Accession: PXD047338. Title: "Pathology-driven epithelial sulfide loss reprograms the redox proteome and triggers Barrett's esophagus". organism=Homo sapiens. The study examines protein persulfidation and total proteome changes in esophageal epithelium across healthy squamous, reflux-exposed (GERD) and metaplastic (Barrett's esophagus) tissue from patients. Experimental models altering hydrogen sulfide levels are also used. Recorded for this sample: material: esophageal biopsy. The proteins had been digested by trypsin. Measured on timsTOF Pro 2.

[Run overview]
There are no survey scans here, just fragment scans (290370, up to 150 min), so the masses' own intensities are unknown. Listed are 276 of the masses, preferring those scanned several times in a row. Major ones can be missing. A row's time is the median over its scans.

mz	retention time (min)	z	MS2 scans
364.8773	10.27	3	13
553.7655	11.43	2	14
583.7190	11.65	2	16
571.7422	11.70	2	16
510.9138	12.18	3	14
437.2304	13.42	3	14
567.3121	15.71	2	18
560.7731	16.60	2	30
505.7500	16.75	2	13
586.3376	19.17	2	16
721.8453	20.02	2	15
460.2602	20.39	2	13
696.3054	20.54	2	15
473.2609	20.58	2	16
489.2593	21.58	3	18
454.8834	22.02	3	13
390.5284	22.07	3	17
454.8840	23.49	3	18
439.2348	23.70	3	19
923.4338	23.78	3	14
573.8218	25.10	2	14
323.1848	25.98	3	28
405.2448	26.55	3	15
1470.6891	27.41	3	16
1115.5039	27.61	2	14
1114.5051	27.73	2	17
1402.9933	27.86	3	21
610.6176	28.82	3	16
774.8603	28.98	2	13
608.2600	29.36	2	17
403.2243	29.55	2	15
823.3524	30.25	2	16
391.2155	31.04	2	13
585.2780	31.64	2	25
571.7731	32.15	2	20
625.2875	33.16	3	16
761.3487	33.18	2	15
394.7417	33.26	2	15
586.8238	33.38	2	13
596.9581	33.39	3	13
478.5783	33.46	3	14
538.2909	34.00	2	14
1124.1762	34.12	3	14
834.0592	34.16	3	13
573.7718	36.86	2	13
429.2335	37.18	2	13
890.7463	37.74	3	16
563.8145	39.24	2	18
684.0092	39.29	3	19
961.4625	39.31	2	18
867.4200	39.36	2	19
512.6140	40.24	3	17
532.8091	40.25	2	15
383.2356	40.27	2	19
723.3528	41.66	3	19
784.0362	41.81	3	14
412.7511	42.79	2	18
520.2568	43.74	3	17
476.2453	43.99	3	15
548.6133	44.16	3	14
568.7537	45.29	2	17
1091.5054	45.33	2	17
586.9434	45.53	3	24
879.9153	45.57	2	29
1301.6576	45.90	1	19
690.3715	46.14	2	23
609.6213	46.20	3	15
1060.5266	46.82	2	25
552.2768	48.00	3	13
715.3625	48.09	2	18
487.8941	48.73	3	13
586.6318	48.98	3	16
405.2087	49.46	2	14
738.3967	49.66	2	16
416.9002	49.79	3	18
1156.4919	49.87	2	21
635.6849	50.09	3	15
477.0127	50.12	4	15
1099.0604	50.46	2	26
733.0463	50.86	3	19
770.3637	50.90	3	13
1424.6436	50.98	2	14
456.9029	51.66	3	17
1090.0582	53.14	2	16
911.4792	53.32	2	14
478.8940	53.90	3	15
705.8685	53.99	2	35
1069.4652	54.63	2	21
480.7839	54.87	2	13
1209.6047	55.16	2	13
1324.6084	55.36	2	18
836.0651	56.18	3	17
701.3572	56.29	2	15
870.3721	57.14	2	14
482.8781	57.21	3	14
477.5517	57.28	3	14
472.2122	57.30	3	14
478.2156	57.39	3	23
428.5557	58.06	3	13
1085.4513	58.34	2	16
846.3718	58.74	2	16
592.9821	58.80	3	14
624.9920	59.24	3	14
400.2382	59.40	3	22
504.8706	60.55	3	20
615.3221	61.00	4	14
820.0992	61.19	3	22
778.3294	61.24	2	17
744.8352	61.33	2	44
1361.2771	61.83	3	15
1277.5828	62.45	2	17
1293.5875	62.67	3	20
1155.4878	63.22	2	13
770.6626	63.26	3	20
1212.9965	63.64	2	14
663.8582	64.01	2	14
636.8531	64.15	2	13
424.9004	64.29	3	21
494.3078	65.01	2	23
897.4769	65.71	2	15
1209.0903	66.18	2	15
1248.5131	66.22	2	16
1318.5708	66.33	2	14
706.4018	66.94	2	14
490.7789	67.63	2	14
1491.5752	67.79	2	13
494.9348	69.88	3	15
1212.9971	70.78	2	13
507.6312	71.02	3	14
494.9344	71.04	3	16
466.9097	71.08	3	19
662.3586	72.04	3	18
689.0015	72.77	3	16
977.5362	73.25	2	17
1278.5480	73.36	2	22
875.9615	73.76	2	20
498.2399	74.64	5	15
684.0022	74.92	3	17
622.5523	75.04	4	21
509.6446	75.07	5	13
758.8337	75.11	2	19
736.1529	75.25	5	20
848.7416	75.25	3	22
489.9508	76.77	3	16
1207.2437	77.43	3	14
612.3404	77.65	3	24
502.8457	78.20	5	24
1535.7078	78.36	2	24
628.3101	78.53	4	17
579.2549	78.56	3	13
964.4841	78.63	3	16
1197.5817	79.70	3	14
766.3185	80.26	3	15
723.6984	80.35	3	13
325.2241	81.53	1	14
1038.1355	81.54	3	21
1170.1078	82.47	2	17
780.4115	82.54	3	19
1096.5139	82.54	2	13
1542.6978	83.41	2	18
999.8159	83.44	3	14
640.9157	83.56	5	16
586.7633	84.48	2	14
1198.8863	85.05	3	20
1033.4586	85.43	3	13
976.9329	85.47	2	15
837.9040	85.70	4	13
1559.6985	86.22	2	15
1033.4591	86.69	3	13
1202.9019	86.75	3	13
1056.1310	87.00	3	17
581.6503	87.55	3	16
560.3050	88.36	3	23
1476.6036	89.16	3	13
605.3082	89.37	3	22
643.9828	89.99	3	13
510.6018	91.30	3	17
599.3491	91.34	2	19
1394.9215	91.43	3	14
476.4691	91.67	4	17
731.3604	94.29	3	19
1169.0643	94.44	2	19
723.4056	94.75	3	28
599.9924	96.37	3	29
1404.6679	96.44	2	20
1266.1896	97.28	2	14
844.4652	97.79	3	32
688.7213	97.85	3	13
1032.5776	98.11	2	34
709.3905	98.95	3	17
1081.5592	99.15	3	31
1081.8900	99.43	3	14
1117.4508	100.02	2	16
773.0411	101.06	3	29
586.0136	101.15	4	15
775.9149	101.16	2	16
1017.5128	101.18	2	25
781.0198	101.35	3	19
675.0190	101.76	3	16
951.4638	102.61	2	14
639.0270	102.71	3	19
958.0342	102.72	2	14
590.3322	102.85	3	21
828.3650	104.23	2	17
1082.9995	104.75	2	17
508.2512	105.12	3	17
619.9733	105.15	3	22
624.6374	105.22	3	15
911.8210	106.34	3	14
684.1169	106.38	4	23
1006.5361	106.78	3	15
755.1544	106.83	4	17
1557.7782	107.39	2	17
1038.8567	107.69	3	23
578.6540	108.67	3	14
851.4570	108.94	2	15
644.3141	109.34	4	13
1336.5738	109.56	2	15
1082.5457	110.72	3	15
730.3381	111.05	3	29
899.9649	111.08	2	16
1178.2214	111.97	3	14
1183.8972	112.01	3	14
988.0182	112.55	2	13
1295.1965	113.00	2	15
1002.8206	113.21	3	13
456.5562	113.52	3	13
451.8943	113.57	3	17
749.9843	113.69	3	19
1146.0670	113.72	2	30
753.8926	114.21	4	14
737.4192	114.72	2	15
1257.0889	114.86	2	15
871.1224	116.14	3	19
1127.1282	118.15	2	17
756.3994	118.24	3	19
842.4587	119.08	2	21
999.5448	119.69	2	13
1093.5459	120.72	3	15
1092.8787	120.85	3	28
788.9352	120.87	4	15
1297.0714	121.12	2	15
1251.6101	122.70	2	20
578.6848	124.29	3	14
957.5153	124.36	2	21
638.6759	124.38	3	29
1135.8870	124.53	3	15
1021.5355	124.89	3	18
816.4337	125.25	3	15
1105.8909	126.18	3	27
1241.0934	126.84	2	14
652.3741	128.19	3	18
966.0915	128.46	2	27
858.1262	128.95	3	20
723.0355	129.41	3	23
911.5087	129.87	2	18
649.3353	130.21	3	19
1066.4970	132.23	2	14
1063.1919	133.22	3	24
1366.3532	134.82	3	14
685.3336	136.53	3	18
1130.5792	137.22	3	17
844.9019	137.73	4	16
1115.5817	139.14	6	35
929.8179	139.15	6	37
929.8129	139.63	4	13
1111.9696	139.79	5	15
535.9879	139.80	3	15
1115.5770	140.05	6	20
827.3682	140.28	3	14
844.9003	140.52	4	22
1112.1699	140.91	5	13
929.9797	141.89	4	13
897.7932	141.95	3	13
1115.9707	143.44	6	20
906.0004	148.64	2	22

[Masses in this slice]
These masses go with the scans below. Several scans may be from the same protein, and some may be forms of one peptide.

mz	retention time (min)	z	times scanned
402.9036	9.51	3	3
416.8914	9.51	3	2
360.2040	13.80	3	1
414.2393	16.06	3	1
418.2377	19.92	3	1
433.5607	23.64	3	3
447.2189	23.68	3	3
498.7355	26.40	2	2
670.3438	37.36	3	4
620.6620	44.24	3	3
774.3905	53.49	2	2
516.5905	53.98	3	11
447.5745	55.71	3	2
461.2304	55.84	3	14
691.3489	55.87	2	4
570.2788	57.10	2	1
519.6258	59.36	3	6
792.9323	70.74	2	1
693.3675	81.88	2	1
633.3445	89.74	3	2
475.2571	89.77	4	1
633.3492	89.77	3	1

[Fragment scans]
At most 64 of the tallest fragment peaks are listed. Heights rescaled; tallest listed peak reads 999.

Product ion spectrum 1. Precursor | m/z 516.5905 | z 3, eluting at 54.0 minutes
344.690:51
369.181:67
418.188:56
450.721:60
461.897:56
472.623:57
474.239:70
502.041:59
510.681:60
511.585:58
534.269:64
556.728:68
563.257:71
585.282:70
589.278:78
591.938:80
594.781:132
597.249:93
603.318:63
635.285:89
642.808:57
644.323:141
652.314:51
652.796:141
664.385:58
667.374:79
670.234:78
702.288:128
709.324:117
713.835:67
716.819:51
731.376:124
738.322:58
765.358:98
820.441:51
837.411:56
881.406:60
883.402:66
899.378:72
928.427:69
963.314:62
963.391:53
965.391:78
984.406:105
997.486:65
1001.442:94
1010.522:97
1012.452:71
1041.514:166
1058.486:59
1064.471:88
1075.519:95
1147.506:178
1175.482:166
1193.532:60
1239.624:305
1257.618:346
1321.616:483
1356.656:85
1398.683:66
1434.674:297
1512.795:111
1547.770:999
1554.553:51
Candidates:
1) LLKEYQELM[Oxidation]NVK with an aluminium ion in place of three protons (+23.958 Da); the site is not settled	90%
Protein: Keratin, type II cytoskeletal 6A (KRT6A, P02538) (or a close relative), a common contaminant
Annotated peaks:
y8: 1064.47
y9 +E: 1193.53
y9 2+: 597.25
y10 +K: 1321.62
y11 +L: 1434.67
b7: 928.43
b8 +L: 1041.51
b9 2+ +M[Oxidation]: 594.78
y5-NH3: 603.32
y7-H2O: 883.40
y9-H2O: 1175.48
y10-NH3 2+: 652.80
y11-NH3 2+: 709.32
b10-H2O 2+: 642.81
precursor: 1547.77
int. LM[Oxidation]NV: 474.24

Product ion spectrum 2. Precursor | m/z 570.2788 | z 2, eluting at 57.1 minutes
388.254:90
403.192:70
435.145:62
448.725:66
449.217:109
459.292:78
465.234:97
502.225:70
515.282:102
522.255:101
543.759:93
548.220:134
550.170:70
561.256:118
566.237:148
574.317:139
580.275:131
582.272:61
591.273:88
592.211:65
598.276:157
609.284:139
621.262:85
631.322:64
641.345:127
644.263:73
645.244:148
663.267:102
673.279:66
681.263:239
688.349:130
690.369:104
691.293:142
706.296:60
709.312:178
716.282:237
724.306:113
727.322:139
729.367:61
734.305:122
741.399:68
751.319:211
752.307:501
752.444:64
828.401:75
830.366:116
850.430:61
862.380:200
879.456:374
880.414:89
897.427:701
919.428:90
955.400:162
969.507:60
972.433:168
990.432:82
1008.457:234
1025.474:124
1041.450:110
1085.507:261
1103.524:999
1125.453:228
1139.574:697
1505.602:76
Candidates:
1) LEGLEDALQK and an aluminium ion in place of three protons (+23.958 Da), position not fixed by the fragments	90%
Protein: Keratin, type II cytoskeletal 6A (KRT6A, P02538) (or a close relative), a common contaminant
Annotated peaks:
y3 +LQK: 388.25
y4 +A: 459.29
y5 +D: 574.32
y6 +E[Cation:Al]: 727.32
y8 +GL: 897.43
y8 2+: 449.22
b5: 566.24
b6 +D: 681.26
b7 +A: 752.31
y6-H2O: 709.31
y8-NH3: 880.41
y9-H2O: 1008.46
b5-H2O: 548.22
b6-H2O: 663.27
b7-H2O: 734.31
a7: 724.31

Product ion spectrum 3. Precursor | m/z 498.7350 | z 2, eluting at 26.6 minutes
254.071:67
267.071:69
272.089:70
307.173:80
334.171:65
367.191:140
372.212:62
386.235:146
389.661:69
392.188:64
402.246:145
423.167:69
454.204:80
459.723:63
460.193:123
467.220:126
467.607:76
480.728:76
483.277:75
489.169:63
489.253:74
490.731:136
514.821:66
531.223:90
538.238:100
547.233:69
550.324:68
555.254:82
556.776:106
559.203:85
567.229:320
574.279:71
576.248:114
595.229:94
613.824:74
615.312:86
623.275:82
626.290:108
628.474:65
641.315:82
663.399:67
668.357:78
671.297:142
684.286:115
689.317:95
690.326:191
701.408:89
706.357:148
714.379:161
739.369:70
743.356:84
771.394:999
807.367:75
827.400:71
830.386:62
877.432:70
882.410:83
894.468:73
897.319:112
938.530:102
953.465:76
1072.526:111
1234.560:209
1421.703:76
Candidates:
1) QEIAEINR + an aluminium ion in place of three protons (+23.958 Da) (site open)	40%
Protein: Keratin, type II cytoskeletal 6A (KRT6A, P02538) (or a close relative), a common contaminant, if the peptide is right
Annotated peaks:
y3 +INR: 402.25
y4 +E[Cation:Al]: 555.25
y5 +A: 626.29
y6 +I: 739.37
b5: 595.23

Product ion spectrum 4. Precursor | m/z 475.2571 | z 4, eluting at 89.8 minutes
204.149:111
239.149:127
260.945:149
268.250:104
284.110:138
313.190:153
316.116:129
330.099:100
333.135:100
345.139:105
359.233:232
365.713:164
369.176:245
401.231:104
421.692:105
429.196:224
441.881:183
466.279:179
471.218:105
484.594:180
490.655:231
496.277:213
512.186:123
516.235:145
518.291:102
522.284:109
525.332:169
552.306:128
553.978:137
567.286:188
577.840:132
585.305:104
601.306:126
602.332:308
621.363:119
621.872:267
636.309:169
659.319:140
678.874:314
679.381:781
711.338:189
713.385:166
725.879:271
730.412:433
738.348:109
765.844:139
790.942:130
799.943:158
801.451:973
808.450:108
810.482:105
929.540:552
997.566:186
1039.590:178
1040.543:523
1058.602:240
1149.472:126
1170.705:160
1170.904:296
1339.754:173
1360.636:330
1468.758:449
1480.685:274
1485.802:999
Candidates:
1) LEGLEDALQKAKQDLAR	90%
Protein: Keratin, type II cytoskeletal 6A (KRT6A, P02538) (or a close relative), a common contaminant
Annotated peaks:
y3 +LAR: 359.23
y5 +QD: 602.33
y6 +K: 730.41
y6 2+: 365.71
y7 +A: 801.45
y7 2+: 401.23
y8 +K: 929.54
y10 +LQ: 1170.71
y11 2+ +A: 621.36
y12 2+ +D: 678.87
y13 +E: 1485.80
y14 2+ +L: 799.94
y5-NH3: 585.31
y6-NH3: 713.39
y9-H2O: 1039.59
y12-NH3: 1339.75
y13-NH3: 1468.76
y14-H2O 2+: 790.94
int. EGLE: 429.20

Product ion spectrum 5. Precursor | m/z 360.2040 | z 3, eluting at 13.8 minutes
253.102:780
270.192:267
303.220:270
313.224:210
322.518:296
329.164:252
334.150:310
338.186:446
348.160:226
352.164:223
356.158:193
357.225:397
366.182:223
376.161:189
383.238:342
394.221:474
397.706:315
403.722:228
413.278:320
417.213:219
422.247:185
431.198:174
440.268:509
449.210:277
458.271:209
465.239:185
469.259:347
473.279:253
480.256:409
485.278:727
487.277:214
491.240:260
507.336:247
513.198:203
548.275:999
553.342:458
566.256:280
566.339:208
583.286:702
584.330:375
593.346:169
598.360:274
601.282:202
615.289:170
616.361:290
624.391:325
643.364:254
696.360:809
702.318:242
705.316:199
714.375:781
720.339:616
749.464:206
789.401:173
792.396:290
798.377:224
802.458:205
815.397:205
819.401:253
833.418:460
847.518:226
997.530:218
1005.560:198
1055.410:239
Candidates:
1) LRSEID[Dehydrated]HVK	90%
Protein: Keratin, type II cytoskeletal 6A (KRT6A, P02538) (or a close relative), a common contaminant
Annotated peaks:
y3 +HVK: 383.24
y4 +D[Dehydrated]: 480.26
y5 +I: 593.35
b2 +LR: 270.19
b3 +S: 357.23
b6 +EID[Dehydrated]: 696.36
b7 +H: 833.42
b7 2+: 417.21
y7-NH3: 792.40

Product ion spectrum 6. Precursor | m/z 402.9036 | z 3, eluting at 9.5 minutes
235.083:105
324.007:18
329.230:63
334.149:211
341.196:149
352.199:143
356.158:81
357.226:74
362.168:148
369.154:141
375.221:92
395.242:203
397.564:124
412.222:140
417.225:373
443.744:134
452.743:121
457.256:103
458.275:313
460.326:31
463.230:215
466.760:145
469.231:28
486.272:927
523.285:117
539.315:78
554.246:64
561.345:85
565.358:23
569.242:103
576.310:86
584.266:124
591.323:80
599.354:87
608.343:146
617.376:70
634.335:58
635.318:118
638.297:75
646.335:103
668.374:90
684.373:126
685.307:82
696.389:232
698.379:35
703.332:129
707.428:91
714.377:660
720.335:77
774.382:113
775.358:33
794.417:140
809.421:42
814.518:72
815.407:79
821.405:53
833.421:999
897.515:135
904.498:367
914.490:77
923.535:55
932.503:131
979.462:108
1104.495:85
Candidates:
1) LRSEID[Dehydrated]HVKK	30%
Protein: Keratin, type II cytoskeletal 6A (KRT6A, P02538) (or a close relative), a common contaminant, if the peptide is right
Annotated peaks:
y5: 608.34
b3 +LRS: 357.23
b4 +E: 486.27
b5 +I: 599.35
b7 +D[Dehydrated]H: 833.42
b7 2+: 417.23
b8 +V: 932.50
b8 2+: 466.76
y5-NH3: 591.32
b7-H2O: 815.41
b8-H2O: 914.49
a3: 329.23
a4: 458.28

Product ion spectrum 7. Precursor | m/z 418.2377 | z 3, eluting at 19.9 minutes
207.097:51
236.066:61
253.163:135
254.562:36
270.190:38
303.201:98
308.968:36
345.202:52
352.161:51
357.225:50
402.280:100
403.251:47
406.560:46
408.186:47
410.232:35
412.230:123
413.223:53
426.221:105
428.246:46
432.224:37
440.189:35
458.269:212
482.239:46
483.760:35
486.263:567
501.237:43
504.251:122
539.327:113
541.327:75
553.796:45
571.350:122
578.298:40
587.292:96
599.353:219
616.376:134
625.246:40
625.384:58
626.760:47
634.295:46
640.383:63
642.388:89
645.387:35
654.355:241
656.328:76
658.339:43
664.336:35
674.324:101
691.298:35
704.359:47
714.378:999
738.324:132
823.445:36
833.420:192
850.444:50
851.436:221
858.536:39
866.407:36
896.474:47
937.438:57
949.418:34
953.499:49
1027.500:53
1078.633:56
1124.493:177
Compared with scan 5, this peptide measures about 174.10 Da heavier. The peaks in common include scan 5's b2 and b3. Shifted by that mass: that scan's y4 to 654.36 (y5 here).
Candidates:
1) LRSEIDHVK[Formyl]K	85%
Protein: Keratin, type II cytoskeletal 6A (KRT6A, P02538) (or a close relative), a common contaminant
Annotated peaks:
y2 +K[Formyl]K: 303.20
y4 +HV: 539.33
y5 +D: 654.36
y7 +EI: 896.47
b2 +LR: 270.19
b3 +S: 357.23
b4 +E: 486.26
b5 +I: 599.35
b6 +D: 714.38
b7 +H: 851.44
b7 2+: 426.22
b9 2+ +VK[Formyl]: 553.80
b2-NH3: 253.16
b7-H2O: 833.42
a4: 458.27
a5: 571.35
precursor-H2O 3+: 412.23
int. DHV: 352.16

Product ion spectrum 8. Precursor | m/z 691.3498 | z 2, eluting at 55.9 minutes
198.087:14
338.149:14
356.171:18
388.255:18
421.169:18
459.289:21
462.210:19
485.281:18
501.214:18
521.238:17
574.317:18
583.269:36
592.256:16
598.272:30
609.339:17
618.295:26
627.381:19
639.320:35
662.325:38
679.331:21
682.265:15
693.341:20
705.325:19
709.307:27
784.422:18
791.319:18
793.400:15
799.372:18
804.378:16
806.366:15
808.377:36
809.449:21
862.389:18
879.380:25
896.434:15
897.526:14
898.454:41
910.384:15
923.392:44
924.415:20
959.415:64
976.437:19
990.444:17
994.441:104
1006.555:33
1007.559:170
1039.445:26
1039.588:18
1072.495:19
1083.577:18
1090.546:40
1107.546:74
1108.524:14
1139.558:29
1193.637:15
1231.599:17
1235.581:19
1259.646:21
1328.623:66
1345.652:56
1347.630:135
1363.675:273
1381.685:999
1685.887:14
Candidates:
1) NKLEGLEDALQK with an aluminium ion in place of three protons (+23.958 Da) (unlocalised)	40%
Protein: Keratin, type II cytoskeletal 6A (KRT6A, P02538) (or a close relative), a common contaminant, if the peptide is right
Annotated peaks:
y3 +LQK: 388.26
y4 +A: 459.29
y5 +D: 574.32
y10: 1139.56
b6: 679.33
b7 +E: 808.38
b8 +D: 923.39
b8 2+: 462.21
b9 +A: 994.44
b10 +L: 1107.55
b11 +Q: 1235.58
b11 2+: 618.30
b9-H2O: 976.44
precursor: 1381.69

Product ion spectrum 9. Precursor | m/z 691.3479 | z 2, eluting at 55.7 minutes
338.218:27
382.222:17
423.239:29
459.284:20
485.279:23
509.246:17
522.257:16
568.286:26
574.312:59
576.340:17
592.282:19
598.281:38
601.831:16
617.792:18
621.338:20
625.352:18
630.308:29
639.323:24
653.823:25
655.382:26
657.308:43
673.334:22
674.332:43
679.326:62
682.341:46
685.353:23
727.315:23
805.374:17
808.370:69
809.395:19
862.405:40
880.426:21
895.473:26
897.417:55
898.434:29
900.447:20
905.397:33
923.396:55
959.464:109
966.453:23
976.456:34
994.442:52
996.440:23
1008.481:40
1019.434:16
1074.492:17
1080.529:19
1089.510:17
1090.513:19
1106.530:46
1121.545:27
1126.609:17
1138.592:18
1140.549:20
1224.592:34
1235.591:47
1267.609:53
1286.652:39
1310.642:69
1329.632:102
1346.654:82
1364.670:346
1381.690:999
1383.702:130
Compared with scan 2, the neutral mass is about 242.14 Da heavier. The peaks in common include scan 2's y4, y5, y6 and y8. Shifted by that mass: that scan's b5 to 808.37 (b7 here), b6 to 923.40 (b8 here), b7 to 994.44 (b9 here).
Candidates:
1) NKLEGLEDALQK and an aluminium ion in place of three protons (+23.958 Da), position not fixed by the fragments	90%
Protein: Keratin, type II cytoskeletal 6A (KRT6A, P02538) (or a close relative), a common contaminant
Annotated peaks:
y4: 459.28
y5 +D: 574.31
y6 +E[Cation:Al]: 727.32
y8 +GL: 897.42
b4: 485.28
b6 +GL: 655.38
b7 +E[Cation:Al]: 808.37
b8 +D: 923.40
b9 +A: 994.44
b11 +LQ: 1235.59
y10-H2O: 1121.55
b3-H2O: 338.22
b8-H2O: 905.40
b10-H2O: 1089.51
b10-NH3: 1090.51
precursor-H2O 2+: 682.34

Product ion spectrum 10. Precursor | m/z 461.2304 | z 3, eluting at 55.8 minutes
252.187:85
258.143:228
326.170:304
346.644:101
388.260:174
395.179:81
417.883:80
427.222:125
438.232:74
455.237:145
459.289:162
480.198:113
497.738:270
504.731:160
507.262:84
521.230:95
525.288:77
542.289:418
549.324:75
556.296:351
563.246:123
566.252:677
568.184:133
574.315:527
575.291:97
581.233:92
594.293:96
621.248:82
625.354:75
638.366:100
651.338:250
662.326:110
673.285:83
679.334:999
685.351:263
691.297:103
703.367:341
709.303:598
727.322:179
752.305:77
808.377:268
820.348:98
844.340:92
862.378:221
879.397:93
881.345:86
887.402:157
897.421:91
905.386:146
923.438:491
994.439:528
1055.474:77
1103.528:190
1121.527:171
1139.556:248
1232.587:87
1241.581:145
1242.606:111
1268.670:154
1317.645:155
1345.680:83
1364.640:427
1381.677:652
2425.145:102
The same neutral mass as scan 9, at another charge and at about the same time. Shared peaks include that scan's b7, b9, y4, y5, y6 and y8.
Candidates:
1) NKLEGLEDALQK, carrying an aluminium ion in place of three protons (+23.958 Da) at an undetermined site	90%
Protein: Keratin, type II cytoskeletal 6A (KRT6A, P02538) (or a close relative), a common contaminant
Annotated peaks:
y3 +LQK: 388.26
y4 +A: 459.29
y5 +D: 574.32
y6 +E[Cation:Al]: 727.32
y8 +GL: 897.42
y10 +LE: 1139.56
b5: 542.29
b7 +LE[Cation:Al]: 808.38
b9 +DA: 994.44
y2-NH3: 258.14
y6-H2O: 709.30
y9-H2O 2+: 504.73
y10-H2O: 1121.53
b8-H2O: 905.39
precursor-H2O 3+: 455.24
precursor: 1381.68

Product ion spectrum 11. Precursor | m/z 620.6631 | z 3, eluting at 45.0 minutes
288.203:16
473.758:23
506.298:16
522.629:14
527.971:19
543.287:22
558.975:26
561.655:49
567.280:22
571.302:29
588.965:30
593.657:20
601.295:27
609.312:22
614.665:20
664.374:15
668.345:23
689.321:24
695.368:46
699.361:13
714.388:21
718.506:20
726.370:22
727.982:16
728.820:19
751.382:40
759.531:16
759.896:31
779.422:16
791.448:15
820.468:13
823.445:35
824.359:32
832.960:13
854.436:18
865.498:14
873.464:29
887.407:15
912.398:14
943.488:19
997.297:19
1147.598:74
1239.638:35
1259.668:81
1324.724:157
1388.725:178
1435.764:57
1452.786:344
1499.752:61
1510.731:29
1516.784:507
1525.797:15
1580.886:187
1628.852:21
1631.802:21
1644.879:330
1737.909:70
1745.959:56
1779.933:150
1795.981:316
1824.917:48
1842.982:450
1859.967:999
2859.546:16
Candidates:
1) NTKQEIAEINRM[Oxidation]IQR	99%
Protein: Keratin, type II cytoskeletal 6A (KRT6A, P02538) (or a close relative), a common contaminant
Annotated peaks:
y7 2+: 473.76
y10 +IAE: 1259.67
y11 +E: 1388.73
y12 +Q: 1516.78
y13 +K: 1644.88
y14 +T: 1745.96
y14 2+: 873.46
b5: 601.30
b6 +I: 714.39
b10 2+: 571.30
y11-CH4SO: 1324.72
y12-CH4SO: 1452.79
y12-NH3: 1499.75
y13-CH4SO: 1580.89
precursor-H2O 3+: 614.67
precursor: 1859.97

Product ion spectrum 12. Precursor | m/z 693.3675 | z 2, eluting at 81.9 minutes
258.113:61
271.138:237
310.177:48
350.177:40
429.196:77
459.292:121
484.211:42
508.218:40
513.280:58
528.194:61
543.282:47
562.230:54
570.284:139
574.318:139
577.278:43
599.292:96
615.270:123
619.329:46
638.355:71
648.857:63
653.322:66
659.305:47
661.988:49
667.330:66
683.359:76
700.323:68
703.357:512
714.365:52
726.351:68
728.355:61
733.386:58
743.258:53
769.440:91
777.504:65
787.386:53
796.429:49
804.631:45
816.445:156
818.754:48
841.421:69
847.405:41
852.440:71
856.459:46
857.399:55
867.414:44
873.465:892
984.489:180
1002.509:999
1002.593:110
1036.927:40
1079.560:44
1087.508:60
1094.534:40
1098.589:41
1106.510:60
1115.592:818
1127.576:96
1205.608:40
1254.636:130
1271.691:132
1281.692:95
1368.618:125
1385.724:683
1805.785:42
Candidates:
1) NK[Formyl]LEGLEDALQK	90%
Protein: Keratin, type II cytoskeletal 6A (KRT6A, P02538) (or a close relative), a common contaminant
Annotated peaks:
y4: 459.29
y5 +D: 574.32
y6 +E: 703.36
y7 +L: 816.45
y8 +G: 873.47
y9 +E: 1002.51
y10 +L: 1115.59
y11 +K[Formyl]: 1271.69
b2 +NK[Formyl]: 271.14
b5 +LEG: 570.28
y9-H2O: 984.49
b10-NH3: 1094.53
precursor: 1385.72
int. EGLE: 429.20

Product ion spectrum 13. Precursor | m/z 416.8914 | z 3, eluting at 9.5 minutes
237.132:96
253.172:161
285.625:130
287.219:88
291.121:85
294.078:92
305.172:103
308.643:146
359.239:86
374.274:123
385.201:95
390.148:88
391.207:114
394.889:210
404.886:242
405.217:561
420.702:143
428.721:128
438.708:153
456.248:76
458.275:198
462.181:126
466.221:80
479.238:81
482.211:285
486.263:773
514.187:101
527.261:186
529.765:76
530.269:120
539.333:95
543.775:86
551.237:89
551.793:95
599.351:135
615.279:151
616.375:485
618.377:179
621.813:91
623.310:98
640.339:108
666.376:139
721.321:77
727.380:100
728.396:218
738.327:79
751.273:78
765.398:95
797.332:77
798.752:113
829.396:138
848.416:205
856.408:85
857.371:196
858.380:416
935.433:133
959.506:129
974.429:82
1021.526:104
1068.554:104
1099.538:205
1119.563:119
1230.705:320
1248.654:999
Candidates:
1) LRSEIDHVKK + an aluminium ion in place of three protons (+23.958 Da) (site open)	90%
Protein: Keratin, type II cytoskeletal 6A (KRT6A, P02538) (or a close relative), a common contaminant
Annotated peaks:
y3 +VKK: 374.27
b4: 486.26
b5 +I: 599.35
b6 +D[Cation:Al]: 738.33
b9 2+ +HVK: 551.79
b6-NH3: 721.32
b7-H2O: 857.37
b7-NH3: 858.38
precursor: 1248.65

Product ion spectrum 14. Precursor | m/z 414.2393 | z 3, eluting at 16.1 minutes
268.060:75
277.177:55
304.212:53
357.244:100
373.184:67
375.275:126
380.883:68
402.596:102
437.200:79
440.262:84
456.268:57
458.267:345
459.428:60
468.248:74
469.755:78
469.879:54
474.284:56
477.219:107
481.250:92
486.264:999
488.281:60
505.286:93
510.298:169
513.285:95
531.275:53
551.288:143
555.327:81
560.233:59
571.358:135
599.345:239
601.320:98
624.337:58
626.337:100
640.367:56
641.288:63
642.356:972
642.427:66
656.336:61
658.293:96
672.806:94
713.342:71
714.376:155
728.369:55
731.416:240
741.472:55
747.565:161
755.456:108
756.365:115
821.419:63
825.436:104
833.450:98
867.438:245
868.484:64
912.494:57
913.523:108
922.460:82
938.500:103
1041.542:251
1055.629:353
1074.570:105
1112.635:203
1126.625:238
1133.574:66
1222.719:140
Candidates: none found

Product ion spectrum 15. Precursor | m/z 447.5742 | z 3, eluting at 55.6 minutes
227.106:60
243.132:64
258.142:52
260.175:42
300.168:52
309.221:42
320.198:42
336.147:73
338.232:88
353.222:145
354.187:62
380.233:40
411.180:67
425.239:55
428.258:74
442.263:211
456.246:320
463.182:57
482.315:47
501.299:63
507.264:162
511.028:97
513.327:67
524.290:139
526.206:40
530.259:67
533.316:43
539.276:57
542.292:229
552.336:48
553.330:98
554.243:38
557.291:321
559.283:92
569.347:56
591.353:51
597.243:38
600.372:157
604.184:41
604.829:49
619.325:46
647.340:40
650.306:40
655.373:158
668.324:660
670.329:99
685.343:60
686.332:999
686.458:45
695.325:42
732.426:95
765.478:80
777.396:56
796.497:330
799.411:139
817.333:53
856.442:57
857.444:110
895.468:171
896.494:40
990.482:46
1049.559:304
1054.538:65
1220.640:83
Against scan 9, this peptide measures about 40.98 Da lighter. Recurring here: that scan's b6. Moved by the same mass: scan 9's y6 to 686.33, y8 to 856.44.
Candidates:
1) NKLEGLEDALQ[Ammonia-loss]K	70%
Protein: Keratin, type II cytoskeletal 6A (KRT6A, P02538) (or a close relative), a common contaminant, if the peptide is right
Annotated peaks:
y2 +Q[Ammonia-loss]K: 258.14
y4 +AL: 442.26
y5 +D: 557.29
y6 +E: 686.33
y7 +L: 799.41
y8 +G: 856.44
b5: 542.29
b6 +L: 655.37
y4-NH3: 425.24
y5-H2O: 539.28
y6-H2O: 668.32
y11-H2O 2+: 604.83
b5-H2O: 524.29
int. LE: 243.13

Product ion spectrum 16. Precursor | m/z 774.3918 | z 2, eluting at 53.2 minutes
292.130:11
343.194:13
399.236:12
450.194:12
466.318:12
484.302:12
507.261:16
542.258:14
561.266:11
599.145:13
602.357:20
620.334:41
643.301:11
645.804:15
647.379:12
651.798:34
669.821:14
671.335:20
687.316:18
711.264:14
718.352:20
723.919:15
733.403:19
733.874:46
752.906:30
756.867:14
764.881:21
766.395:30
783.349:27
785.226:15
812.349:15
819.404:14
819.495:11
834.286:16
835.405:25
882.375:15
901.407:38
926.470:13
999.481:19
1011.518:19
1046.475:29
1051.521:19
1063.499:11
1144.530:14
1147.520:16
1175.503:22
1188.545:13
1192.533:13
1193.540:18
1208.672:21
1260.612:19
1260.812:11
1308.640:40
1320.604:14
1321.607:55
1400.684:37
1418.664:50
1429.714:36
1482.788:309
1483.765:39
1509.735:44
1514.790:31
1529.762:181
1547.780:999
Candidates:
1) LLKEYQELM[Oxidation]NVK with an aluminium ion in place of three protons (+23.958 Da) (unlocalised)	40%
Protein: Keratin, type II cytoskeletal 6A (KRT6A, P02538) (or a close relative), a common contaminant, if the peptide is right
Annotated peaks:
y4: 507.26
y7 +QE[Cation:Al]L: 901.41
y10 +KEY: 1321.61
b5: 647.38
b9: 1188.55
b10 2+ +N: 651.80
y3-NH3: 343.19
y9-H2O: 1175.50
precursor: 1547.78

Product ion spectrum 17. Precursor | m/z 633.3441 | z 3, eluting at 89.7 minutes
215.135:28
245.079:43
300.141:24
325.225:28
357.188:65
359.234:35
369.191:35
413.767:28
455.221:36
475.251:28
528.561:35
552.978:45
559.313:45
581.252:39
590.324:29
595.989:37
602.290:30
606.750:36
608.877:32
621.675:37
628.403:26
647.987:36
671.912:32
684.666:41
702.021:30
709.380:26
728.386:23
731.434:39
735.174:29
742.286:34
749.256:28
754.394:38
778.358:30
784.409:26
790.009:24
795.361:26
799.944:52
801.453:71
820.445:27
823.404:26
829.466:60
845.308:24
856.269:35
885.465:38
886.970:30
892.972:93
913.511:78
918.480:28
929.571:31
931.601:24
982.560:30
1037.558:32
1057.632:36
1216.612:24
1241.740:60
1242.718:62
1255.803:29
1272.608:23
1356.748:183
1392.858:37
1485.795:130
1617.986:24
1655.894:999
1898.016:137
The same neutral mass as scan 4, at another charge and at about the same time. Shared peaks include scan 4's y3, y7, y13 and y14 2+.
Candidates:
1) LEGLEDALQKAKQDLAR	99%
Protein: Keratin, type II cytoskeletal 6A (KRT6A, P02538) (or a close relative), a common contaminant
Annotated peaks:
y3 +LAR: 359.23
y7: 801.45
y11: 1241.74
y12 +D: 1356.75
y13 +E: 1485.80
y14 2+ +L: 799.94
y15 +G: 1655.89
y16 2+ +E: 892.97
b8-H2O: 823.40
a2: 215.14
precursor: 1898.02

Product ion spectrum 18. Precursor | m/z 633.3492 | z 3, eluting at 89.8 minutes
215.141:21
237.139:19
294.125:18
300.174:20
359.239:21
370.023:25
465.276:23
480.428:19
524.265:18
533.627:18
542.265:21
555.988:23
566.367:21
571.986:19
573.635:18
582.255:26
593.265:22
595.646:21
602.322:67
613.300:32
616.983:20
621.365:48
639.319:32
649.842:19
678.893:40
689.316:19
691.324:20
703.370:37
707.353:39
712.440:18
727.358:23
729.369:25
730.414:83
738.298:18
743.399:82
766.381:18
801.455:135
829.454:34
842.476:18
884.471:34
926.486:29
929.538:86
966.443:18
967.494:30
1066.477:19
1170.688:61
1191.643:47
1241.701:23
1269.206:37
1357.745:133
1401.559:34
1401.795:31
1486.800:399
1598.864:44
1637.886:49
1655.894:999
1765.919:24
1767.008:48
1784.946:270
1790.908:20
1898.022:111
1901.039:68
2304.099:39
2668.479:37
The same precursor as scan 17 and at about the same time. Recurring here: that scan's y3, y7 and y15.
Candidates:
1) LEGLEDALQKAKQDLAR	99%
Protein: Keratin, type II cytoskeletal 6A (KRT6A, P02538) (or a close relative), a common contaminant
Annotated peaks:
y3 +LAR: 359.24
y5 +QD: 602.32
y6 +K: 730.41
y7 +A: 801.46
y8 +K: 929.54
y8 2+: 465.28
y10 +LQ: 1170.69
y11 2+ +A: 621.37
y13 2+ +ED: 743.40
y14 +L: 1598.86
y14 3+: 533.63
y15 +G: 1655.89
y16 +E: 1784.95
y16 3+: 595.65
y15-H2O: 1637.89
b5-H2O: 524.27
precursor: 1898.02

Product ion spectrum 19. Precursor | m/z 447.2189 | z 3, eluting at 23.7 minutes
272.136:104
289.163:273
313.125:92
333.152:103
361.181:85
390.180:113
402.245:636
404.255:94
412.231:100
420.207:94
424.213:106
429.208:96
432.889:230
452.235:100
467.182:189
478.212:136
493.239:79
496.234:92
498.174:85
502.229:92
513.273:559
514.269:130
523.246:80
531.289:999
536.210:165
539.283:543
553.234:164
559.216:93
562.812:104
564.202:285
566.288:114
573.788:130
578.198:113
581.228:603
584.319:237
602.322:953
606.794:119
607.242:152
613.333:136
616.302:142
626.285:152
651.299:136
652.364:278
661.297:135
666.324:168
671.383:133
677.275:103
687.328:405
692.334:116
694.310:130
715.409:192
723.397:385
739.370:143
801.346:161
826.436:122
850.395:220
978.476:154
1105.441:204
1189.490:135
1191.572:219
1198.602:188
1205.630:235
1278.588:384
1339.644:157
Candidates:
1) NTKQEIAEINR with an aluminium ion in place of three protons (+23.958 Da); the site is not settled	90%
Protein: Keratin, type II cytoskeletal 6A (KRT6A, P02538) (or a close relative), a common contaminant
Annotated peaks:
y2 +NR: 289.16
y3 +I: 402.25
y4 +E: 531.29
y5 +A: 602.32
y6 +I: 715.41
b5 2+: 313.13
y2-NH3: 272.14
y4-H2O: 513.27
y4-NH3: 514.27
y5-H2O: 584.32
y7-H2O: 850.40
y8-H2O: 978.48
b5-H2O: 607.24
precursor: 1339.64
int. KQE[Cation:Al]I: 523.25

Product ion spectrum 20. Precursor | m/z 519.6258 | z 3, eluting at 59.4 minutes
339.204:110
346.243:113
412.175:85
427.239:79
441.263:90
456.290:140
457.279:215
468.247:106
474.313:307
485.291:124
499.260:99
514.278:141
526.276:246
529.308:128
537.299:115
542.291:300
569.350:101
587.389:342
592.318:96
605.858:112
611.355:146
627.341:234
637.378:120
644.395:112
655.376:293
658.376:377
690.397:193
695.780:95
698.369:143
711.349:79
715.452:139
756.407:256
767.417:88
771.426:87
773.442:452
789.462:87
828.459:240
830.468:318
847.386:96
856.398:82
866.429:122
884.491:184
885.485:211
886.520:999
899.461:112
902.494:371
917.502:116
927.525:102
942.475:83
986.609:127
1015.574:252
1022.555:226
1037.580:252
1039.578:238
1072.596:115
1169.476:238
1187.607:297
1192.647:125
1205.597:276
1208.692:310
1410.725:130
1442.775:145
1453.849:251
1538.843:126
Relative to scan 9, the neutral mass is about 175.17 Da heavier. The peaks in common include scan 9's b6. Shifted by that mass: that scan's y6 to 902.49 (y8 here), y8 to 1072.60 (y10 here).
Candidates:
1) NKLEGLEDALQKAK	99%
Protein: Keratin, type II cytoskeletal 6A (KRT6A, P02538) (or a close relative), a common contaminant
Annotated peaks:
y3 +KAK: 346.24
y5 +LQ: 587.39
y7 +DA: 773.44
y8 +E: 902.49
y9 +L: 1015.57
y10 +G: 1072.60
b5: 542.29
b6 +L: 655.38
y4-H2O: 456.29
y4-NH3: 457.28
y8-H2O: 884.49
y11-H2O 2+: 592.32
b3-NH3: 339.20
b4-NH3: 468.25

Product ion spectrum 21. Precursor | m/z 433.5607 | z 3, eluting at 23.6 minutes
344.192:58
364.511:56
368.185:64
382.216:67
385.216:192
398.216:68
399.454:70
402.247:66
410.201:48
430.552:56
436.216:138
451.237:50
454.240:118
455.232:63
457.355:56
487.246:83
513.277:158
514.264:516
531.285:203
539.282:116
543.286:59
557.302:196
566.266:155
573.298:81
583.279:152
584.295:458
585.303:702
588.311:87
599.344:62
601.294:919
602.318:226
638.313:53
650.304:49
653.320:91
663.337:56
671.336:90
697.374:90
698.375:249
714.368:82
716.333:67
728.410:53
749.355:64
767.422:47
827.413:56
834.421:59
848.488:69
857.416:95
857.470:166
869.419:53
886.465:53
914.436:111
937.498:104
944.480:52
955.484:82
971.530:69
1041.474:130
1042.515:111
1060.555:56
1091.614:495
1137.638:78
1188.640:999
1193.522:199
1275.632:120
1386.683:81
Candidates: unknown

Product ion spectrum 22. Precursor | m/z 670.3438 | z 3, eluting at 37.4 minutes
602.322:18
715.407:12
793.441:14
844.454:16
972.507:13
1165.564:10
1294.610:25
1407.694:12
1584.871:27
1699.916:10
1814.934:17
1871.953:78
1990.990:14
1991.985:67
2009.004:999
Candidates:
1) HGDDLRNTKQEIAEINR	99%
Protein: Keratin, type II cytoskeletal 6A (KRT6A, P02538) (or a close relative), a common contaminant
Annotated peaks:
y5: 602.32
y6 +I: 715.41
y7 +E: 844.45
y8 +Q: 972.51
y13: 1584.87
y14 +D: 1699.92
y15 +D: 1814.93
y16 +G: 1871.95
b10: 1165.56
b11 +E: 1294.61
b12 +I: 1407.69
precursor: 2009.00

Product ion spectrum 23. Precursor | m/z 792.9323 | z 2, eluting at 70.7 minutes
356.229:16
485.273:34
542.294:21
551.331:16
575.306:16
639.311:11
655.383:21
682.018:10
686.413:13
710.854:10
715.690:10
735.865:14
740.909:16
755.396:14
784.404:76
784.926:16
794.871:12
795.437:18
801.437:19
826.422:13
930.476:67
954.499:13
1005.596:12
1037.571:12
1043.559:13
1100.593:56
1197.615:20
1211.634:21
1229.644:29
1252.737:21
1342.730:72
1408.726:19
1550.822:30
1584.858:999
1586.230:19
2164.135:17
Relative to scan 20, the neutral mass is about 27.99 Da heavier. Shared peaks include scan 20's b5 and b6. Moved by the same mass: scan 20's y7 to 801.44, y8 to 930.48, y9 to 1043.56, y10 to 1100.59.
Candidates:
1) NKLEGLEDALQK[Formyl]AK	75%
Protein: Keratin, type II cytoskeletal 6A (KRT6A, P02538) (or a close relative), a common contaminant, if the peptide is right
Annotated peaks:
y6: 686.41
y7 +D: 801.44
y8 +E: 930.48
y9 +L: 1043.56
y10 +G: 1100.59
y11 +E: 1229.64
y12 +L: 1342.73
b3 +NKL: 356.23
b4 +E: 485.27
b5 +G: 542.29
b6 +L: 655.38
b11: 1211.63
precursor: 1584.86

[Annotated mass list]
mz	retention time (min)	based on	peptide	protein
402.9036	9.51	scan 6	LRSEID[Dehydrated]HVKK (only a guess)	KRT6A (or a close relative), a contaminant, if the peptide is right
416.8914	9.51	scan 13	LRSEIDHVKK plus an aluminium ion in place of three protons (+23.958 Da), site not determined	KRT6A (or a close relative), a contaminant
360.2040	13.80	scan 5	LRSEID[Dehydrated]HVK	KRT6A (or a close relative), a contaminant
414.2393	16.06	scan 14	unknown	-
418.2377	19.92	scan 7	LRSEIDHVK[Formyl]K	KRT6A (or a close relative), a contaminant
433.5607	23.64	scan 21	unknown	-
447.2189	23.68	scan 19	NTKQEIAEINR with an aluminium ion in place of three protons (+23.958 Da) (unlocalised)	KRT6A (or a close relative), a contaminant
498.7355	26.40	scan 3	QEIAEINR and an aluminium ion in place of three protons (+23.958 Da), position not fixed by the fragments (only a guess)	KRT6A (or a close relative), a contaminant, if the peptide is right
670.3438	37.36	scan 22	HGDDLRNTKQEIAEINR	KRT6A (or a close relative), a contaminant
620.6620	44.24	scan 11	NTKQEIAEINRM[Oxidation]IQR	KRT6A (or a close relative), a contaminant
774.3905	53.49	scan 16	LLKEYQELM[Oxidation]NVK with an aluminium ion in place of three protons (+23.958 Da) (unlocalised) (only a guess)	KRT6A (or a close relative), a contaminant, if the peptide is right
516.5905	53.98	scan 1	LLKEYQELM[Oxidation]NVK and an aluminium ion in place of three protons (+23.958 Da), position not fixed by the fragments	KRT6A (or a close relative), a contaminant
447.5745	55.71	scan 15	NKLEGLEDALQ[Ammonia-loss]K (uncertain)	KRT6A (or a close relative), a contaminant, if the peptide is right
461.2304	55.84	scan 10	NKLEGLEDALQK with an aluminium ion in place of three protons (+23.958 Da); the site is not settled	KRT6A (or a close relative), a contaminant
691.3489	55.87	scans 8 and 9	NKLEGLEDALQK with an aluminium ion in place of three protons (+23.958 Da) (unlocalised)	KRT6A (or a close relative), a contaminant
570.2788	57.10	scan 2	LEGLEDALQK plus an aluminium ion in place of three protons (+23.958 Da), site not determined	KRT6A (or a close relative), a contaminant
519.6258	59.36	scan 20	NKLEGLEDALQKAK	KRT6A (or a close relative), a contaminant
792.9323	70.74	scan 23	NKLEGLEDALQK[Formyl]AK (uncertain)	KRT6A (or a close relative), a contaminant, if the peptide is right
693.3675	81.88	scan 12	NK[Formyl]LEGLEDALQK	KRT6A (or a close relative), a contaminant
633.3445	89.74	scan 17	LEGLEDALQKAKQDLAR	KRT6A (or a close relative), a contaminant
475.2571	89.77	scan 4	LEGLEDALQKAKQDLAR	KRT6A (or a close relative), a contaminant
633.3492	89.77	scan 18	LEGLEDALQKAKQDLAR	KRT6A (or a close relative), a contaminant

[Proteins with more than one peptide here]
- Scans 1, 2, 4, 5, 7, 9, 10, 11, 12, 13, 17, 18, 19, 20 and 22: 10 peptides of Keratin, type II cytoskeletal 6A (KRT6A, P02538), a common contaminant. These scans cover residues 370-400 and 425-455 of its 564 residues. Each could also come from a close relative. Scans 3, 6, 8, 15, 16 and 23 may belong here too.